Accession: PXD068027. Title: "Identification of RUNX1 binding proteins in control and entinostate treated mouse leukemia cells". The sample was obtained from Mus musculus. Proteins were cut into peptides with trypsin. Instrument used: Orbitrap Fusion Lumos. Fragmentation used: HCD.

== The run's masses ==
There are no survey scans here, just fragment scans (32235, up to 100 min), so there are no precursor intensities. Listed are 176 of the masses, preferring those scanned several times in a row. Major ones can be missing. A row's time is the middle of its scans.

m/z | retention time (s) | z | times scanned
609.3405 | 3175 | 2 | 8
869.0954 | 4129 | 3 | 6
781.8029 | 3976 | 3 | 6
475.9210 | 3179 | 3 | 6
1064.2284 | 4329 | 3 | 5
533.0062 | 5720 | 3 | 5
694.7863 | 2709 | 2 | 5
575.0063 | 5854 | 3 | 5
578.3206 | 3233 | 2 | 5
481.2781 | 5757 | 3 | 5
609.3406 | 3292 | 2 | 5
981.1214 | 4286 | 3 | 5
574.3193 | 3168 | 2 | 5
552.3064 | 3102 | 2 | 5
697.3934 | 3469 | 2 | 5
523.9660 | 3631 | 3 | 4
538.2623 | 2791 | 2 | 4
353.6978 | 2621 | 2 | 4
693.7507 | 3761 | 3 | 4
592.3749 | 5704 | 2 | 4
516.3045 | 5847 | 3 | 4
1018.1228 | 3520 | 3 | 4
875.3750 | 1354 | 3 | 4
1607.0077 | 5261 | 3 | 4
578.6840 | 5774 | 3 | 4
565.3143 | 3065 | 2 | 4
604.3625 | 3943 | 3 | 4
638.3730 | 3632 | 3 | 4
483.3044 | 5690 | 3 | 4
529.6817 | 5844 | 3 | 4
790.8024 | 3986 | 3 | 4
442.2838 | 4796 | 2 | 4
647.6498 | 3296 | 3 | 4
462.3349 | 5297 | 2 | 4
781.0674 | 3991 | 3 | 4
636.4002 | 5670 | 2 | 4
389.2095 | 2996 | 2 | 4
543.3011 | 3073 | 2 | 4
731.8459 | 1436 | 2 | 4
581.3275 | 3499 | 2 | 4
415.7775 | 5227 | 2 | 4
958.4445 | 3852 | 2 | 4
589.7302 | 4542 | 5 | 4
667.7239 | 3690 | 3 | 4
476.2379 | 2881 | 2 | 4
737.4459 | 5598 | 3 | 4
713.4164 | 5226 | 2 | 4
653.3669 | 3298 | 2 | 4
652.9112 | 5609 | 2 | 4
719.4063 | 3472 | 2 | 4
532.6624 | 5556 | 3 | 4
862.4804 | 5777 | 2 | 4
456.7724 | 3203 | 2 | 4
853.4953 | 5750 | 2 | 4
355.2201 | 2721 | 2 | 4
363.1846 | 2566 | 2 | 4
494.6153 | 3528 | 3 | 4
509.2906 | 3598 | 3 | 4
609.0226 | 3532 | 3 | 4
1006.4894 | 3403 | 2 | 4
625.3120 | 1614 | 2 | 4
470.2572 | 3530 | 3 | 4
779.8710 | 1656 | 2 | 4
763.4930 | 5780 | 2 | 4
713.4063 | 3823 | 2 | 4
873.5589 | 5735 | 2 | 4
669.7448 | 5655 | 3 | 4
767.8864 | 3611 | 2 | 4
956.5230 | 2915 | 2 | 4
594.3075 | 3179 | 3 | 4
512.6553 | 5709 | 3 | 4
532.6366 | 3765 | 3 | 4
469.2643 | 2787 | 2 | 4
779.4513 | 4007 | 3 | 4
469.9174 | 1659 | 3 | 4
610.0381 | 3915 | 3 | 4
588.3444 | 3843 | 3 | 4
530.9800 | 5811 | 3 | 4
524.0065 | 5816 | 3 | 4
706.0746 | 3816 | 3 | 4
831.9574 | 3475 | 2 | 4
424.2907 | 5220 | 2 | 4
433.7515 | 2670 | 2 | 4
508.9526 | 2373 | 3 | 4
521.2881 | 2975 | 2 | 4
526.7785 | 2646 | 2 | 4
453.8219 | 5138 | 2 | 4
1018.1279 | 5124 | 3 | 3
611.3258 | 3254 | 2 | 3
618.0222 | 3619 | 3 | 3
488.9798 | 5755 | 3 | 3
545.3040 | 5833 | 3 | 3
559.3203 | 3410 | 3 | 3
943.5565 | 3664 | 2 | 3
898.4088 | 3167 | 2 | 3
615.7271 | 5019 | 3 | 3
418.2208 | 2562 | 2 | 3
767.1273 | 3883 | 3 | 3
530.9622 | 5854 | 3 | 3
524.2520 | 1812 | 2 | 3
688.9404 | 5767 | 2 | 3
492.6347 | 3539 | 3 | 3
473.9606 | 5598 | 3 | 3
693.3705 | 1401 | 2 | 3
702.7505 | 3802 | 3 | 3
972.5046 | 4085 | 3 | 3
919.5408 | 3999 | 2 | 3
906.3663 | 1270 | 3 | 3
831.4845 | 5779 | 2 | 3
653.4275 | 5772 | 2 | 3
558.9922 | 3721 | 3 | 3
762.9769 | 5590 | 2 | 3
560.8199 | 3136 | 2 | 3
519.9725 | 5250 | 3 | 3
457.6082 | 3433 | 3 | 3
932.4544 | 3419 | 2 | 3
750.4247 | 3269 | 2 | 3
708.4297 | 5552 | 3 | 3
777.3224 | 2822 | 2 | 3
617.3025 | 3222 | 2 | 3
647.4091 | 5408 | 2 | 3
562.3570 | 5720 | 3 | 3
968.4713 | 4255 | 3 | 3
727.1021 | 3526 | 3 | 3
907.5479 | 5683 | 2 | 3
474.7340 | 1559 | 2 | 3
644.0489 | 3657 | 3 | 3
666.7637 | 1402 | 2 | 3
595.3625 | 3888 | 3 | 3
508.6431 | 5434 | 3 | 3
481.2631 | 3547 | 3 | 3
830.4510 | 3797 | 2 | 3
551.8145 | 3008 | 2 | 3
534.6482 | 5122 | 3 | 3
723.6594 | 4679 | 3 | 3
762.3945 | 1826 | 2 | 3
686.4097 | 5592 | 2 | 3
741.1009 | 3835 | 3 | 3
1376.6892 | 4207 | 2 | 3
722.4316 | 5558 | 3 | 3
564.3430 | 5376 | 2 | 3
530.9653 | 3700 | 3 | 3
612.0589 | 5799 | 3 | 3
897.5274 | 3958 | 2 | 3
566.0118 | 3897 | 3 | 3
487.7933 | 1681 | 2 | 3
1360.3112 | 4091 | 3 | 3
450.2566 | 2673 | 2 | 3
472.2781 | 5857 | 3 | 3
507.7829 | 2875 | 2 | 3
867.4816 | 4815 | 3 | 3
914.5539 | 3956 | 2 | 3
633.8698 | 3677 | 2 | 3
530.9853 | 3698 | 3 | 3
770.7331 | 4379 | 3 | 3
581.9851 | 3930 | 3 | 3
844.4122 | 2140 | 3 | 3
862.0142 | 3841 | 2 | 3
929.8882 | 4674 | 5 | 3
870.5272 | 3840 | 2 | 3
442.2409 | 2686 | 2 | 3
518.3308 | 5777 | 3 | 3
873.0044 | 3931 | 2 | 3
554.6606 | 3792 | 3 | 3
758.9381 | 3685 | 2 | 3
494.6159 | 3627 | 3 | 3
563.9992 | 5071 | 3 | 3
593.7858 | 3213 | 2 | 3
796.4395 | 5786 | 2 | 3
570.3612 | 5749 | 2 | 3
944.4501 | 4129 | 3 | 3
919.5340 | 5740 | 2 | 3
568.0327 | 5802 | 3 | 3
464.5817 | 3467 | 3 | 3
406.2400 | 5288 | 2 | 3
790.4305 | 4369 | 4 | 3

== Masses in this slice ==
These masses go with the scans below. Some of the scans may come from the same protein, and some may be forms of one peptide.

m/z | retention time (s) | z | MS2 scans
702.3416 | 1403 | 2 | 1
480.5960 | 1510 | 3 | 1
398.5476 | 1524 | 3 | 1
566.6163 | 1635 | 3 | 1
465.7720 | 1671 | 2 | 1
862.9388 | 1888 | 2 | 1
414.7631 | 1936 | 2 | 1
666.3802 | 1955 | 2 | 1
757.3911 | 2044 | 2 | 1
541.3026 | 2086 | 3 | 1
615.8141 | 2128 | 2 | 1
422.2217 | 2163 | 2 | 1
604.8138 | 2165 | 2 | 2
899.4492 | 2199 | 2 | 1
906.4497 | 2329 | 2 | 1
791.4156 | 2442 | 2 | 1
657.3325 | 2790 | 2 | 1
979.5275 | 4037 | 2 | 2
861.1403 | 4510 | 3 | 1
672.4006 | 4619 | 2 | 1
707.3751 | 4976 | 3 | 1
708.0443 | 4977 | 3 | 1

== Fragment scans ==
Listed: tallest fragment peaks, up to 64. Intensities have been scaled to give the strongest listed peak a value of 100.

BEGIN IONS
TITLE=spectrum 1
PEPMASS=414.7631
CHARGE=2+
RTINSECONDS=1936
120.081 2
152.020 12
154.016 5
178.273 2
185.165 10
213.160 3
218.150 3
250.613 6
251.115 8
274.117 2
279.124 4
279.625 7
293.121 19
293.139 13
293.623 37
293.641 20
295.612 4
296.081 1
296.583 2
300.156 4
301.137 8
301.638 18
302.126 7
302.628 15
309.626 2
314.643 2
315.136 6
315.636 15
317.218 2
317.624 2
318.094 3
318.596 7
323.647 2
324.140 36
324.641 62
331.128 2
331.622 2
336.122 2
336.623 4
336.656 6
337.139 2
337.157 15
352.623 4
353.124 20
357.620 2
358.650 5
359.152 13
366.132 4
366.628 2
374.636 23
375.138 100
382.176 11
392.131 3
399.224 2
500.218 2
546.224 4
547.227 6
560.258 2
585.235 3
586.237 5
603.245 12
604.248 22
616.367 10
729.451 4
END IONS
Rank 1: VLADIVAK 0.90
Source protein: Dedicator of cytokinesis protein 10 (Dock10, Q8BZN6)
Identified fragments:
185.165: a2
213.160: b2
218.150: y2
317.218: y3
399.224: b4
616.367: y6
729.451: y7

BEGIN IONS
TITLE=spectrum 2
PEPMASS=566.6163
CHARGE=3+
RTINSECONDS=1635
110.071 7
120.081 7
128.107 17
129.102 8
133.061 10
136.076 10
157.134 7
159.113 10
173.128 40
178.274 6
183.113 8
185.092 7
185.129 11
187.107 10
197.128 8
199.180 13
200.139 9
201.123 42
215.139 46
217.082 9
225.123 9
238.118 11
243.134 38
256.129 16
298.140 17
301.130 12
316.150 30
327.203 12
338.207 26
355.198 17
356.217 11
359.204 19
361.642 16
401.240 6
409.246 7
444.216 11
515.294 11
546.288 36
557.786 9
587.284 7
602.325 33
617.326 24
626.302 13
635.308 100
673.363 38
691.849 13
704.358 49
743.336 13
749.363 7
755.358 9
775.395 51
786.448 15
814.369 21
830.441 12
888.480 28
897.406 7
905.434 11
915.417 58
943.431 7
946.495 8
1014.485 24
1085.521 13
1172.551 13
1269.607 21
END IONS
Rank 1: VTDLPSAVTADQESHK 0.99
Source protein: Protein ELYS (Ahctf1, Q8CJF7)
Identified fragments:
110.071: immonium H
129.102: y1-H2O
173.128: a2
183.113: b2-H2O
201.123: b2
238.118: PSA-H2O internal
256.129: PSA internal
298.140: b3-H2O
316.150: b3
355.198: PSAV internal
626.302: y12-H2O(2+)
635.308: y12(2+)
691.849: y13(2+)
743.336: y6
749.363: y14(2+)
814.369: y7
897.406: y8-H2O
915.417: y8
1014.485: y9
1085.521: y10
1172.551: y11
1269.607: y12

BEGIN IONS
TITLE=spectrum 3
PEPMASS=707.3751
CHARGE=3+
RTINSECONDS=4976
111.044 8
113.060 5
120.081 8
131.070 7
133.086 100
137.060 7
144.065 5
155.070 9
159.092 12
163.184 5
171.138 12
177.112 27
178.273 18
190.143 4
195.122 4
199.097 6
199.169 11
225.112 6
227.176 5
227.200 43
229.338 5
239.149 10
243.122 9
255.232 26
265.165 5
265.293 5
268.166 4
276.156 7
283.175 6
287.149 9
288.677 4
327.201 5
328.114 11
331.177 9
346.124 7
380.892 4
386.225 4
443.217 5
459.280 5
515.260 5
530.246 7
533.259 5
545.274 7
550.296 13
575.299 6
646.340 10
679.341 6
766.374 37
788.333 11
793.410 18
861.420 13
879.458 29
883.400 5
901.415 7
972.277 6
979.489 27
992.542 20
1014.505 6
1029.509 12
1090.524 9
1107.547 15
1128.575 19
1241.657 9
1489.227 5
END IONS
Rank 1: FGM[Oxidation]LPLGEPAVLISEFLDR 0.90
Source protein: Zinc finger C3HC-type protein 1 (Zc3hc1, Q80YV2)
Identified fragments:
120.081: immonium F
268.166: PLG internal
550.296: y4
679.341: y5
766.374: y6
861.420: b8
879.458: y7
992.542: y8
1029.509: b10
1128.575: b11
1241.657: b12
Further peaks fit a co-eluting peptide: DTELAEELLQWFLQEEK/3 at m/z 707.69, with y2 276.156, b3 346.124, b5 530.246, y4 533.259, y5 646.340, b7 788.333, y6 793.410, b8 901.415, y7 979.489, b9 1014.505, y8 1107.547

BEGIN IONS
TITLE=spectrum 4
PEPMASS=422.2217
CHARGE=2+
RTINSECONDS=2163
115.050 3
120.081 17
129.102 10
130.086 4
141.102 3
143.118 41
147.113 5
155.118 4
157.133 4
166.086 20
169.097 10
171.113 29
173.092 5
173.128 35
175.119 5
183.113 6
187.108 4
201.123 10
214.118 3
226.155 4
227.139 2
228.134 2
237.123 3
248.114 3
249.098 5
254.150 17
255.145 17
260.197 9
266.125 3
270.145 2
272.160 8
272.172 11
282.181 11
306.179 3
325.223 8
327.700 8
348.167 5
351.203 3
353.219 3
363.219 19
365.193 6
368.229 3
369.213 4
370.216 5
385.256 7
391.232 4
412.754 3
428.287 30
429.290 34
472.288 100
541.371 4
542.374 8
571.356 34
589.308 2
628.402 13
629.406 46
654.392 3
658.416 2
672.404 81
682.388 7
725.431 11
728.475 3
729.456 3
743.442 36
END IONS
Rank 1: unknown

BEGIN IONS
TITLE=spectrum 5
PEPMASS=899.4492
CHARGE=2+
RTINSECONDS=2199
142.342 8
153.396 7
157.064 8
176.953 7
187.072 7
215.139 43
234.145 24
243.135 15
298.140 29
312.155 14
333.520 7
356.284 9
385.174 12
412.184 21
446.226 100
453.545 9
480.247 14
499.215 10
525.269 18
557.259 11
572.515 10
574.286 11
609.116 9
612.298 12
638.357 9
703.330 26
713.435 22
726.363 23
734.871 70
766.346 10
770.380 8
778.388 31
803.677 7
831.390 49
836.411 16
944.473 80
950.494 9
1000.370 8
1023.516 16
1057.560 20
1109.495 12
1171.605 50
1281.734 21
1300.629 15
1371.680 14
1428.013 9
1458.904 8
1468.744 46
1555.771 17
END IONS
Rank 1: EISPAENILQEQPDSK 0.99
Source protein: Mitotic checkpoint serine/threonine-protein kinase BUB1 beta (Bub1b, Q9Z1S0)
Identified fragments:
215.139: a2
234.145: y2
243.135: b2
298.140: PAE internal
312.155: b3-H2O
385.174: SPAE internal
412.184: PAEN internal
446.226: y4
480.247: b5-H2O
525.269: PAENI internal
557.259: y5-NH3
574.286: y5
638.357: PAENIL internal
703.330: y6
726.363: y13-NH3(2+)
734.871: y13(2+)
778.388: y14(2+)
831.390: y7
944.473: y8
950.494: b9-NH3
1057.560: y9
1171.605: y10
1371.680: y12
1468.744: y13
1555.771: y14

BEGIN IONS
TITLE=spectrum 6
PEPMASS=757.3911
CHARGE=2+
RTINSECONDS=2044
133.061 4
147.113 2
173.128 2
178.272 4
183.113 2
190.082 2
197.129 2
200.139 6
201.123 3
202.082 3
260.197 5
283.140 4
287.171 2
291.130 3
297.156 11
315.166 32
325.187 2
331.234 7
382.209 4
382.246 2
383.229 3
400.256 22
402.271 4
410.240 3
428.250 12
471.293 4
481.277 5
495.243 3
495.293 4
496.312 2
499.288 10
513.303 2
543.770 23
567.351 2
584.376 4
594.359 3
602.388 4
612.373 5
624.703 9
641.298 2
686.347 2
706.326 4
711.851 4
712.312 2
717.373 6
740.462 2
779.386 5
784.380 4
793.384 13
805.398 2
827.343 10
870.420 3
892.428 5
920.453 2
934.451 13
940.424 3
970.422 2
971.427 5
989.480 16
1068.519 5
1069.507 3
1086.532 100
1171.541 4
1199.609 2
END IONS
Rank 1: LSNIPPSVSEDDLK 0.99
Source protein: Polypyrimidine tract-binding protein 1 (Ptbp1, P17225)
Identified fragments:
147.113: y1
173.128: a2
183.113: b2-H2O
201.123: b2
202.082: SN internal
260.197: y2
287.171: a3
297.156: b3-H2O
315.166: b3
325.187: NIP internal
400.256: a4
410.240: b4-H2O
428.250: b4
495.243: y9(2+)
543.770: y10(2+)
706.326: y6
805.398: y7
892.428: y8
989.480: y9
1068.519: y10-H2O
1069.507: y10-NH3
1086.532: y10
1199.609: y11

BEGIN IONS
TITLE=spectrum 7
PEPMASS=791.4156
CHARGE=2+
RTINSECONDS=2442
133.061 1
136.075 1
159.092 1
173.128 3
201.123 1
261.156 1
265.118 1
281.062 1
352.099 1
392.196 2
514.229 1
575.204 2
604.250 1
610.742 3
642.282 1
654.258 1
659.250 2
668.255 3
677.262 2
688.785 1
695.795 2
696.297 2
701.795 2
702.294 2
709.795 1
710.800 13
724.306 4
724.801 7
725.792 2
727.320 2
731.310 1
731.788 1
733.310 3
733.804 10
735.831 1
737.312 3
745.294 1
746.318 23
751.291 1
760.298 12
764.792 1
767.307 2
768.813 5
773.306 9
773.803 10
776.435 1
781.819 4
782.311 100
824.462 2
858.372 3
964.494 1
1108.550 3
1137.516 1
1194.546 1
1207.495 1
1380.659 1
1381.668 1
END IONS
Rank 1: LGGGSGESILVSQLQH 0.60
Source protein: Integrator complex subunit 2 (Ints2, Q80UK8), if the peptide is right
Identified fragments:
824.462: y7

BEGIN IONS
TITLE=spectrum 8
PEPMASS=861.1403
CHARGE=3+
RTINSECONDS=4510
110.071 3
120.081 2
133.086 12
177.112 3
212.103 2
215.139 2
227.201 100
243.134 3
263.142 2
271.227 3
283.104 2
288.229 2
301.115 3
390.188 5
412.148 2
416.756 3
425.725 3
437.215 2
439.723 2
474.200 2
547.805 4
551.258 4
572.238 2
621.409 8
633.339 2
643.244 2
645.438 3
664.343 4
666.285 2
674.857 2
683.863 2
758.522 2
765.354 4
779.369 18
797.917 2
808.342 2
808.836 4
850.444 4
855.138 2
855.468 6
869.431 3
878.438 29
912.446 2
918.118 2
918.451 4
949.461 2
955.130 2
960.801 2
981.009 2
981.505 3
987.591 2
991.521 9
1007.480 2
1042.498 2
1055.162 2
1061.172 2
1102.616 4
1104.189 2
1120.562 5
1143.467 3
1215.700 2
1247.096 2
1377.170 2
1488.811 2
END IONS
Rank 1: unknown

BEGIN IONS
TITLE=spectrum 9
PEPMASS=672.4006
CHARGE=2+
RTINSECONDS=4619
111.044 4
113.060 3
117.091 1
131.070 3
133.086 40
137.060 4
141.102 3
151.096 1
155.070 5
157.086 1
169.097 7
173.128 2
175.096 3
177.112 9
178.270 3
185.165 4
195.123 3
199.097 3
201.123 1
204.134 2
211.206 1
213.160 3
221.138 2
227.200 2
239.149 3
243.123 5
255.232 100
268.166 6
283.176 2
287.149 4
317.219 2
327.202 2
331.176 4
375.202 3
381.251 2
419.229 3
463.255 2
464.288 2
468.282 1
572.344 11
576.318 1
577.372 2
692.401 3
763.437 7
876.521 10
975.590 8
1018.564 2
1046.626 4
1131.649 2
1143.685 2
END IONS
Rank 1: LVLSELLAIMNK 0.90
Source protein: Integrator complex subunit 2 (Ints2, Q80UK8)
Identified fragments:
185.165: a2
213.160: b2
576.318: y5
1018.564: y9
1131.649: y10

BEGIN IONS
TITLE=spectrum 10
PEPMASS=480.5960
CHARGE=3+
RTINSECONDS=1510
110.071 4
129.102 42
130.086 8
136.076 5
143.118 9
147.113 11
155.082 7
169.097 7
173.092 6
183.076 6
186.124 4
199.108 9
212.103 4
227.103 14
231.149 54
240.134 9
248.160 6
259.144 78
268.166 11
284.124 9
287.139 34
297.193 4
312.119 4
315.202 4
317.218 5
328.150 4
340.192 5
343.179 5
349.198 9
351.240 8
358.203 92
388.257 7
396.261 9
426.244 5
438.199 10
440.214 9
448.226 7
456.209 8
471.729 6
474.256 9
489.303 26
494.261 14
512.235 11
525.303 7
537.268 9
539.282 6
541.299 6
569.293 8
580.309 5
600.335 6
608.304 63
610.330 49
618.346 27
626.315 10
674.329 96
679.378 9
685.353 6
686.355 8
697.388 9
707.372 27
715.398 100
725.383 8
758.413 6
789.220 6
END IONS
Rank 1: EAEKPAVPETAGIK 0.99
Source protein: DNA methyltransferase 1-associated protein 1 (Dmap1, Q9JI44)
Identified fragments:
129.102: y1-H2O
130.086: y1-NH3
147.113: y1
169.097: PA internal
173.092: a2
183.076: b2-H2O
199.108: PE-CO internal
227.103: PE internal
268.166: PAV internal
297.193: KPA internal
312.119: b3-H2O
317.218: y3
328.150: PET internal
349.198: y7-H2O(2+)
358.203: y7(2+)
388.257: y4
396.261: KPAV internal
440.214: b4-H2O
456.209: PETAG internal
489.303: y5
494.261: PAVPE internal
537.268: b5-H2O
569.293: PETAGI internal
600.335: y6-H2O
608.304: b6-H2O
618.346: y6
626.315: b6
697.388: y7-H2O
707.372: b7-H2O
715.398: y7
725.383: b7

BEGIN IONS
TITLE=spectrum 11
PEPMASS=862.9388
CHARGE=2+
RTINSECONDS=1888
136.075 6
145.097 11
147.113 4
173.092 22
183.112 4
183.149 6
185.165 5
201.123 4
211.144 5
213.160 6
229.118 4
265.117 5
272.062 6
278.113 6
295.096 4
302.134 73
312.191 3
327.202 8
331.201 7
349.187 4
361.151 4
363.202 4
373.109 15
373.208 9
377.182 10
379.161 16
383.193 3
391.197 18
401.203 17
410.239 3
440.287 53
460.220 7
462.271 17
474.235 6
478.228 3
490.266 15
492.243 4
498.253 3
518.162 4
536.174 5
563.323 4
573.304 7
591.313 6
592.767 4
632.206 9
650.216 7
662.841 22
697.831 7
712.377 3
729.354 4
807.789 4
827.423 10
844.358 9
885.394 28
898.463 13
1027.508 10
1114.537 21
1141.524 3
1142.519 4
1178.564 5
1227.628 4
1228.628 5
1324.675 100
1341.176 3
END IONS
Rank 1: TAEVPLSEASGQDPPVK 0.99
Source protein: DNA-binding protein Rfx5 (Rfx5, Q9JL61)
Identified fragments:
145.097: a2
147.113: y1
173.092: b2
183.112: LS-H2O internal
183.149: PL-CO internal
201.123: LS internal
211.144: PL internal
229.118: EV internal
302.134: b3
373.208: a4
383.193: b4-H2O
401.203: b4
440.287: y4
498.253: b5
662.841: y13(2+)
712.377: y14(2+)
827.423: b8
898.463: b9
1027.508: y10
1114.537: y11
1227.628: y12
1228.628: y12 M+1
1324.675: y13

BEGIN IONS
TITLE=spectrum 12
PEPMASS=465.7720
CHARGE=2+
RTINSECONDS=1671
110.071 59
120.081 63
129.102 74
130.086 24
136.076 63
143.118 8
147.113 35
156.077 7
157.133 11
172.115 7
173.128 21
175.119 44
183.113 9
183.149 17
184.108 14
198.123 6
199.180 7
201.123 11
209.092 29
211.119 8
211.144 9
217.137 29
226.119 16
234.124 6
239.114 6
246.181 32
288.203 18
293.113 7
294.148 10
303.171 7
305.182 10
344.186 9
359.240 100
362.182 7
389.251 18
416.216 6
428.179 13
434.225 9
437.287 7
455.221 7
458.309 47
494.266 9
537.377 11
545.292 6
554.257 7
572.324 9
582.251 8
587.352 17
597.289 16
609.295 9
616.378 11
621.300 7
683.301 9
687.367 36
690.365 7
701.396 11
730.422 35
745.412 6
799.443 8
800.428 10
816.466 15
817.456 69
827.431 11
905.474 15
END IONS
Rank 1: ISNNITLR 0.99
Source protein: Integrator complex subunit 4 (Ints4, Q8CIM8)
Identified fragments:
173.128: a2
175.119: y1
183.113: b2-H2O
201.123: b2
288.203: y2
389.251: y3
616.378: y5
730.422: y6
799.443: y7-H2O
800.428: y7-NH3
817.456: y7

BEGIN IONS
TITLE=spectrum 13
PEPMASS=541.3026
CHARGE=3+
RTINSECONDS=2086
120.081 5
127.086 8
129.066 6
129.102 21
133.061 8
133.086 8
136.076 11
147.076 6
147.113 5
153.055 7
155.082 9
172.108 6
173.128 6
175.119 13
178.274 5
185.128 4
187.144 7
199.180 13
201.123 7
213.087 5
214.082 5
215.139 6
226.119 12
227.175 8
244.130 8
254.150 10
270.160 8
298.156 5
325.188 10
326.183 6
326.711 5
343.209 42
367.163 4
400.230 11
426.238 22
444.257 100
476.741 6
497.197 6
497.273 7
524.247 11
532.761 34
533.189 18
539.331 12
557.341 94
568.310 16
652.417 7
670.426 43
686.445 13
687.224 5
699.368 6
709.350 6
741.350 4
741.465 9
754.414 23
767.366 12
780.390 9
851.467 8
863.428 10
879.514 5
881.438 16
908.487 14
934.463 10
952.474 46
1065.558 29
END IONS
Rank 1: DKPGVAPDTALLTPAR 0.98
Source protein: BMP-2-inducible protein kinase (Bmp2k, Q91Z96)
Identified fragments:
127.086: PG-CO internal
155.082: PG internal
172.108: y3(2+)
175.119: y1
185.128: AL internal
187.144: LT-CO internal
199.180: LL-CO internal
213.087: PD internal
215.139: LT internal
226.119: b2-H2O
227.175: LL internal
244.130: b2
254.150: PGV internal
325.188: PGVA internal
326.183: y3-NH3
326.711: y6-H2O(2+)
343.209: y3
444.257: y4
476.741: b10(2+)
497.273: b5
539.331: y5-H2O
557.341: y5
568.310: b6
652.417: y6-H2O
670.426: y6
741.465: y7
780.390: b8
863.428: b9-H2O
881.438: b9
934.463: b10-H2O
952.474: b10
1065.558: b11

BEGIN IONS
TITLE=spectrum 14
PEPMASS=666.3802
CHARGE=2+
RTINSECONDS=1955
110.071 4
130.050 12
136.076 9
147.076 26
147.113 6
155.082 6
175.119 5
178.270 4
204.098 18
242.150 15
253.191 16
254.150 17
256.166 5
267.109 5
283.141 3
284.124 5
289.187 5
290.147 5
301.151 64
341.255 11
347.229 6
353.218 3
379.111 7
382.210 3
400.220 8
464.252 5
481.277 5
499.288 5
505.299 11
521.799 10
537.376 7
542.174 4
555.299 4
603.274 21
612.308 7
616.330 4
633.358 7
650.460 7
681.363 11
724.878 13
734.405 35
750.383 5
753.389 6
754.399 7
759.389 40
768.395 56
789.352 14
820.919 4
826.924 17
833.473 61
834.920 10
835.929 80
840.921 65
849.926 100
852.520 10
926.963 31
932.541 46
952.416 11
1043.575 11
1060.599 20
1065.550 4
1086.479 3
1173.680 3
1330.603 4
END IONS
Rank 1: GTIQVVTQGTSLK 0.99
Source protein: D-3-phosphoglycerate dehydrogenase (Phgdh, Q61753)
Identified fragments:
147.113: y1
254.150: b3-H2O
347.229: y3
382.210: b4-H2O
400.220: b4
481.277: b5-H2O
499.288: b5
505.299: y5
521.799: y10-H2O(2+)
616.330: y6-NH3
633.358: y6
734.405: y7
833.473: y8
932.541: y9
1043.575: y10-NH3
1060.599: y10
1173.680: y11

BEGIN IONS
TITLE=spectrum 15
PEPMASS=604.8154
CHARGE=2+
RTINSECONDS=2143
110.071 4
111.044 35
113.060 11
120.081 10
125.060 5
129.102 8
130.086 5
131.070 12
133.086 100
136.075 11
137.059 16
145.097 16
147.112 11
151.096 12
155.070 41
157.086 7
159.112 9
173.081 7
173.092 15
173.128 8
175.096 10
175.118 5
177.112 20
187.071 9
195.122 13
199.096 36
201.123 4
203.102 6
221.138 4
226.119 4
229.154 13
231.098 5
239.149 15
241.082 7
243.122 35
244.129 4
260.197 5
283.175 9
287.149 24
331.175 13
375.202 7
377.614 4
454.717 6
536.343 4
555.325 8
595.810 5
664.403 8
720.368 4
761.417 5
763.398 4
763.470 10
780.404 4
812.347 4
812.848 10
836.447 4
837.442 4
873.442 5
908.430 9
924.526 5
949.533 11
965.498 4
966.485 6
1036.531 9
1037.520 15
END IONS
Rank 1: EEGEVQYLIK via the M+1 peak 0.90
Source protein: Chromodomain-helicase-DNA-binding protein 2 (Chd2, E9PZM4)
Identified fragments:
129.102: y1-H2O
130.086: y1-NH3
136.075: immonium Y
147.112: y1
231.098: a2
241.082: b2-H2O
260.197: y2
536.343: y4
664.403: y5
763.470: y6
949.533: y8

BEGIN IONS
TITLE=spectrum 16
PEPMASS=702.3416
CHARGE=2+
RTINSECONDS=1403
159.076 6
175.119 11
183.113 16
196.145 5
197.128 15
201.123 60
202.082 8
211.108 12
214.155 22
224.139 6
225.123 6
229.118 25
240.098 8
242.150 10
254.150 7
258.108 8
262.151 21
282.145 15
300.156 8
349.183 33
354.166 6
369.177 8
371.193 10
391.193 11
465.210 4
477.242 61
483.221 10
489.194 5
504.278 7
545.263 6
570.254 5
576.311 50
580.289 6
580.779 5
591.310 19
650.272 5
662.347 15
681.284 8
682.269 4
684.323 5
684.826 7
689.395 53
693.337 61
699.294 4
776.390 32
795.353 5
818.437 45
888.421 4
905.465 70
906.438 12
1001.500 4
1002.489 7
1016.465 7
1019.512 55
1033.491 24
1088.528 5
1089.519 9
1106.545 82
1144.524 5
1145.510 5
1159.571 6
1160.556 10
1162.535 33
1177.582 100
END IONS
Rank 1: QLEQENASLESR 0.99
Source protein: Keratin, type I cuticular Ha5 (Krt35, Q497I4) (or a close relative), a common contaminant
Identified fragments:
175.119: y1
214.155: a2
224.139: b2-H2O
225.123: b2-NH3
242.150: b2
262.151: y2
354.166: b3-NH3
371.193: b3
391.193: y3
504.278: y4
591.310: y5
662.347: y6
693.337: precursor-H2O(2+)
776.390: y7
1016.465: y9-NH3
1033.491: y9
1144.524: y10-H2O
1145.510: y10-NH3
1162.535: y10

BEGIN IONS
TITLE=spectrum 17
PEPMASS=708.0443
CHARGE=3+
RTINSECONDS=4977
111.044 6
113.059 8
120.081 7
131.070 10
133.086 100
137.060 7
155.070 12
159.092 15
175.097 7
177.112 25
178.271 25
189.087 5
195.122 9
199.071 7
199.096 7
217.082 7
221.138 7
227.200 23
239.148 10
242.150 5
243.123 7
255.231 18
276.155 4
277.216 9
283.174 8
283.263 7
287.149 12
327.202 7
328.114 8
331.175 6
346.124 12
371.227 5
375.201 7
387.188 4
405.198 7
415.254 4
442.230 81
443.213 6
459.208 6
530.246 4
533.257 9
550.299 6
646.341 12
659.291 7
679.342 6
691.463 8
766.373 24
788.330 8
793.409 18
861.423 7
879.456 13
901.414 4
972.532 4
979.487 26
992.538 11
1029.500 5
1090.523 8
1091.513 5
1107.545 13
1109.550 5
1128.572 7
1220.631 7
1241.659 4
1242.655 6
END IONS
Rank 1: FGM[Oxidation]LPLGEPAVLISEFLDR via the M+2 peak 0.90
Source protein: Zinc finger C3HC-type protein 1 (Zc3hc1, Q80YV2)
Identified fragments:
120.081: immonium F
550.299: y4
679.342: y5
766.373: y6
861.423: b8
879.456: y7
992.538: y8
1029.500: b10
1128.572: b11
1241.659: b12
1242.655: y11-NH3

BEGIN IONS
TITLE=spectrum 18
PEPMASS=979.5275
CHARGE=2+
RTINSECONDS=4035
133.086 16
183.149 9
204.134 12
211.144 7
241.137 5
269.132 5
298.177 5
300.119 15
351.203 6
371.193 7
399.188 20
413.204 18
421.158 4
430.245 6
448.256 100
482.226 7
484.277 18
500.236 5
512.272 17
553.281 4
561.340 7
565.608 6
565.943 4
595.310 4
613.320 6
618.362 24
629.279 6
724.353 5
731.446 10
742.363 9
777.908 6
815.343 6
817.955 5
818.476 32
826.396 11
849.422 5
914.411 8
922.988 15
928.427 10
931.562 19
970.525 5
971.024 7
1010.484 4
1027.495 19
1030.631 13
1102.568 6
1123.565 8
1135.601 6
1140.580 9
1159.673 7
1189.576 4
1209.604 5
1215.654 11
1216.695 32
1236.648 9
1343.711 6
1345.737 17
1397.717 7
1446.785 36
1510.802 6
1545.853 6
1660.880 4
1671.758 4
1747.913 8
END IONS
Rank 1: LPSDVTEGEVISLGLPFGK 0.99
Source protein: Polypyrimidine tract-binding protein 1 (Ptbp1, P17225)
Identified fragments:
183.149: a2
204.134: y2
211.144: b2
298.177: b3
300.119: PSD internal
351.203: y3
399.188: PSDV internal
413.204: b4
430.245: y4-H2O
448.256: y4
484.277: a5
500.236: PSDVT internal
512.272: b5
561.340: y5
595.310: b6-H2O
613.320: b6
618.362: y6
629.279: PSDVTE internal
724.353: b7-H2O
731.446: y7
742.363: b7
818.476: y8
922.988: y18(2+)
928.427: b9
931.562: y9
970.525: precursor-H2O(2+)
971.024: precursor-NH3(2+)
1027.495: b10
1030.631: y10
1140.580: b11
1159.673: y11
1209.604: b12-H2O
1216.695: y12
1345.737: y13
1397.717: b14
1446.785: y14
1510.802: b15
1545.853: y15
1660.880: y16
1747.913: y17

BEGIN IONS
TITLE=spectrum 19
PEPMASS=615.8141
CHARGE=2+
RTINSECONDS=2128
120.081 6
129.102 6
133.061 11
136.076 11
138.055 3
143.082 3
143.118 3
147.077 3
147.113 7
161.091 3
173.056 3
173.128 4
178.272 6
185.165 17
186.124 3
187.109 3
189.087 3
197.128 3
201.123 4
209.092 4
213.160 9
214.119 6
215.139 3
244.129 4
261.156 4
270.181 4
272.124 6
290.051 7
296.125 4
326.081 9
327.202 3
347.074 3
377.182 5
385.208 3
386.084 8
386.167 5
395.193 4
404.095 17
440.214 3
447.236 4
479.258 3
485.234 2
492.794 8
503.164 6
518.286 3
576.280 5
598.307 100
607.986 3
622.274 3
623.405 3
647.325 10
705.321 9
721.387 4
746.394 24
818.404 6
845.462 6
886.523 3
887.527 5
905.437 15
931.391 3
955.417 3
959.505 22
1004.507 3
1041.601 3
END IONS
Rank 1: DGVNVVEEEIK 0.99
Source protein: BMP-2-inducible protein kinase (Bmp2k, Q91Z96)
Identified fragments:
129.102: y1-H2O
147.113: y1
173.056: b2
244.129: a3
272.124: b3
386.167: b4
485.234: b5
518.286: y4
647.325: y5
746.394: y6
845.462: y7
959.505: y8

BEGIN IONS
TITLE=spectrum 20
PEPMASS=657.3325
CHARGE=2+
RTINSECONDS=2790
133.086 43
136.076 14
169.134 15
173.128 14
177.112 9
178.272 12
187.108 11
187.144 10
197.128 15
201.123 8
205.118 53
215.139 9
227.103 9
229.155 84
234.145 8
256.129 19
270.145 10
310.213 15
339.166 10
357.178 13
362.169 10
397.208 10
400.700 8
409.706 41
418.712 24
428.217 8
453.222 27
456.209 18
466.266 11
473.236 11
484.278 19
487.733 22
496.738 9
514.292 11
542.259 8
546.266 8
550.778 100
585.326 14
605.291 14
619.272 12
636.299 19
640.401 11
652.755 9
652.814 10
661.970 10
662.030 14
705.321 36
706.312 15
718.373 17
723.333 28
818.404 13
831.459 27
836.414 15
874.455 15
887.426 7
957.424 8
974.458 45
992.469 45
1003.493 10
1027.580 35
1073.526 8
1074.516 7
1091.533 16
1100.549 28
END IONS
Rank 1: QSSGLYSLSSVVS 0.90
Identified fragments:
136.076: immonium Y
187.108: y2-H2O
205.118: y2
456.209: b5-NH3
473.236: b5
619.272: b6-NH3
636.299: b6
705.321: b7-H2O
706.312: b7-NH3
723.333: b7
818.404: b8-H2O
836.414: b8
992.469: b10-H2O
1091.533: b11-H2O

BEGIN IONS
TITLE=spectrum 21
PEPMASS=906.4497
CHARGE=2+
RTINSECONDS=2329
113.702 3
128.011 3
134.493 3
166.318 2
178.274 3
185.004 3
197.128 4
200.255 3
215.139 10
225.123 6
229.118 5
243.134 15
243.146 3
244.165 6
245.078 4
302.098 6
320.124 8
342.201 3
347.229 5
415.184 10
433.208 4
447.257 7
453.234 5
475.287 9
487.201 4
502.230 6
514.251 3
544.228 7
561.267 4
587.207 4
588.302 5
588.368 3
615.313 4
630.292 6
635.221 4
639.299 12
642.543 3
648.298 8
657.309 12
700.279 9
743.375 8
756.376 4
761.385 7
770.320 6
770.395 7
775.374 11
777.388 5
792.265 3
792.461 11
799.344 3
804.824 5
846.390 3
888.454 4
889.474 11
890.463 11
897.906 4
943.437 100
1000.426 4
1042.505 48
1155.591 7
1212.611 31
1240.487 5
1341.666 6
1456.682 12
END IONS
Rank 1: ELIDEGIVPEEGGTEPK 0.99
Source protein: Zinc finger C3HC-type protein 1 (Zc3hc1, Q80YV2)
Identified fragments:
197.128: VP internal
215.139: a2
225.123: b2-H2O
229.118: ID internal
243.134: b2
244.165: y2
245.078: DE internal
302.098: DEG internal
342.201: LID internal
415.184: y8-NH3(2+)
453.234: b4-H2O
514.251: y5-NH3
588.302: y6
639.299: b6-H2O
657.309: b6
770.395: b7
846.390: y8
943.437: y9
1042.505: y10
1155.591: y11
1212.611: y12
1341.666: y13
1456.682: y14

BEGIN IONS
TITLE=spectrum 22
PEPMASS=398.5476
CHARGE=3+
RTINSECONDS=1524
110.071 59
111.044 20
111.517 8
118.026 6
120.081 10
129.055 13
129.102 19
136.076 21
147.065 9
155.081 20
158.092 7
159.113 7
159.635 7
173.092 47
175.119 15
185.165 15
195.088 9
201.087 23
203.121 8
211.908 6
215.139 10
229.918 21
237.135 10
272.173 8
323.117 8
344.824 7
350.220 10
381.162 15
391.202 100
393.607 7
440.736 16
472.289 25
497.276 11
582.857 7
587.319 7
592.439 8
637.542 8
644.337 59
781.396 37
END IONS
Rank 1: AEIVHGDLSPR 0.99
Source protein: Mitotic checkpoint serine/threonine-protein kinase BUB1 beta (Bub1b, Q9Z1S0)
Identified fragments:
110.071: immonium H
158.092: y1-NH3
173.092: a2
175.119: y1
195.088: HG internal
201.087: b2
237.135: VH internal
272.173: y2
350.220: IVH internal
391.202: y7(2+)
440.736: y8(2+)
472.289: y4
497.276: y9(2+)
587.319: y5
644.337: y6
781.396: y7

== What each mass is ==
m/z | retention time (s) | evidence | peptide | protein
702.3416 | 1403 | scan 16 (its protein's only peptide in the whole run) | QLEQENASLESR | Krt35 (or a close relative), a contaminant (rests on one peptide)
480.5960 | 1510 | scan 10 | EAEKPAVPETAGIK | Dmap1
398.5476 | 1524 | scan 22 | AEIVHGDLSPR | Bub1b
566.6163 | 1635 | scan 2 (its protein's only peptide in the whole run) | VTDLPSAVTADQESHK | Ahctf1 (rests on one peptide)
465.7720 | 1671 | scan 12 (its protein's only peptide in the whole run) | ISNNITLR | Ints4 (rests on one peptide)
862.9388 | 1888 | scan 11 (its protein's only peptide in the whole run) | TAEVPLSEASGQDPPVK | Rfx5 (rests on one peptide)
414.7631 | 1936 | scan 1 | VLADIVAK | Dock10
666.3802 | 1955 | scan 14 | GTIQVVTQGTSLK | Phgdh
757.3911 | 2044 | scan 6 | LSNIPPSVSEDDLK | Ptbp1
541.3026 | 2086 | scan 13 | DKPGVAPDTALLTPAR | Bmp2k
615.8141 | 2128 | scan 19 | DGVNVVEEEIK | Bmp2k
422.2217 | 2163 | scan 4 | not assigned | -
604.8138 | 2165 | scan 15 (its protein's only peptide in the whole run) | EEGEVQYLIK via the M+1 peak | Chd2 (rests on one peptide)
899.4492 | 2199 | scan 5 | EISPAENILQEQPDSK | Bub1b
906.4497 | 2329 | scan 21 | ELIDEGIVPEEGGTEPK | Zc3hc1
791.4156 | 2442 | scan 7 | LGGGSGESILVSQLQH (uncertain) | Ints2, if the peptide is right
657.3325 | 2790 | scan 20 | QSSGLYSLSSVVS | -
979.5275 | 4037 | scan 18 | LPSDVTEGEVISLGLPFGK | Ptbp1
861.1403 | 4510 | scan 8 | not assigned | -
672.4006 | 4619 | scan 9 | LVLSELLAIMNK | Ints2
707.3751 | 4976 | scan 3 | FGM[Oxidation]LPLGEPAVLISEFLDR | Zc3hc1
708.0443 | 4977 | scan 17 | FGM[Oxidation]LPLGEPAVLISEFLDR via the M+2 peak | Zc3hc1

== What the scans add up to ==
- Scans 3, 17 and 21: 2 peptides of Zinc finger C3HC-type protein 1 (Zc3hc1, Q80YV2). These scans cover residues 34-50 and 167-185 of its 501 residues.
- Scans 5 and 22: 2 peptides of Mitotic checkpoint serine/threonine-protein kinase BUB1 beta (Bub1b, Q9Z1S0). These scans cover residues 500-515 and 865-875 of its 1052 residues.
- Scans 6 and 18: 2 peptides of Polypyrimidine tract-binding protein 1 (Ptbp1, P17225). These scans cover residues 65-83 and 482-495 of its 555 residues.
- Scans 13 and 19: 2 peptides of BMP-2-inducible protein kinase (Bmp2k, Q91Z96). These scans cover residues 209-219 and 811-826 of its 1138 residues.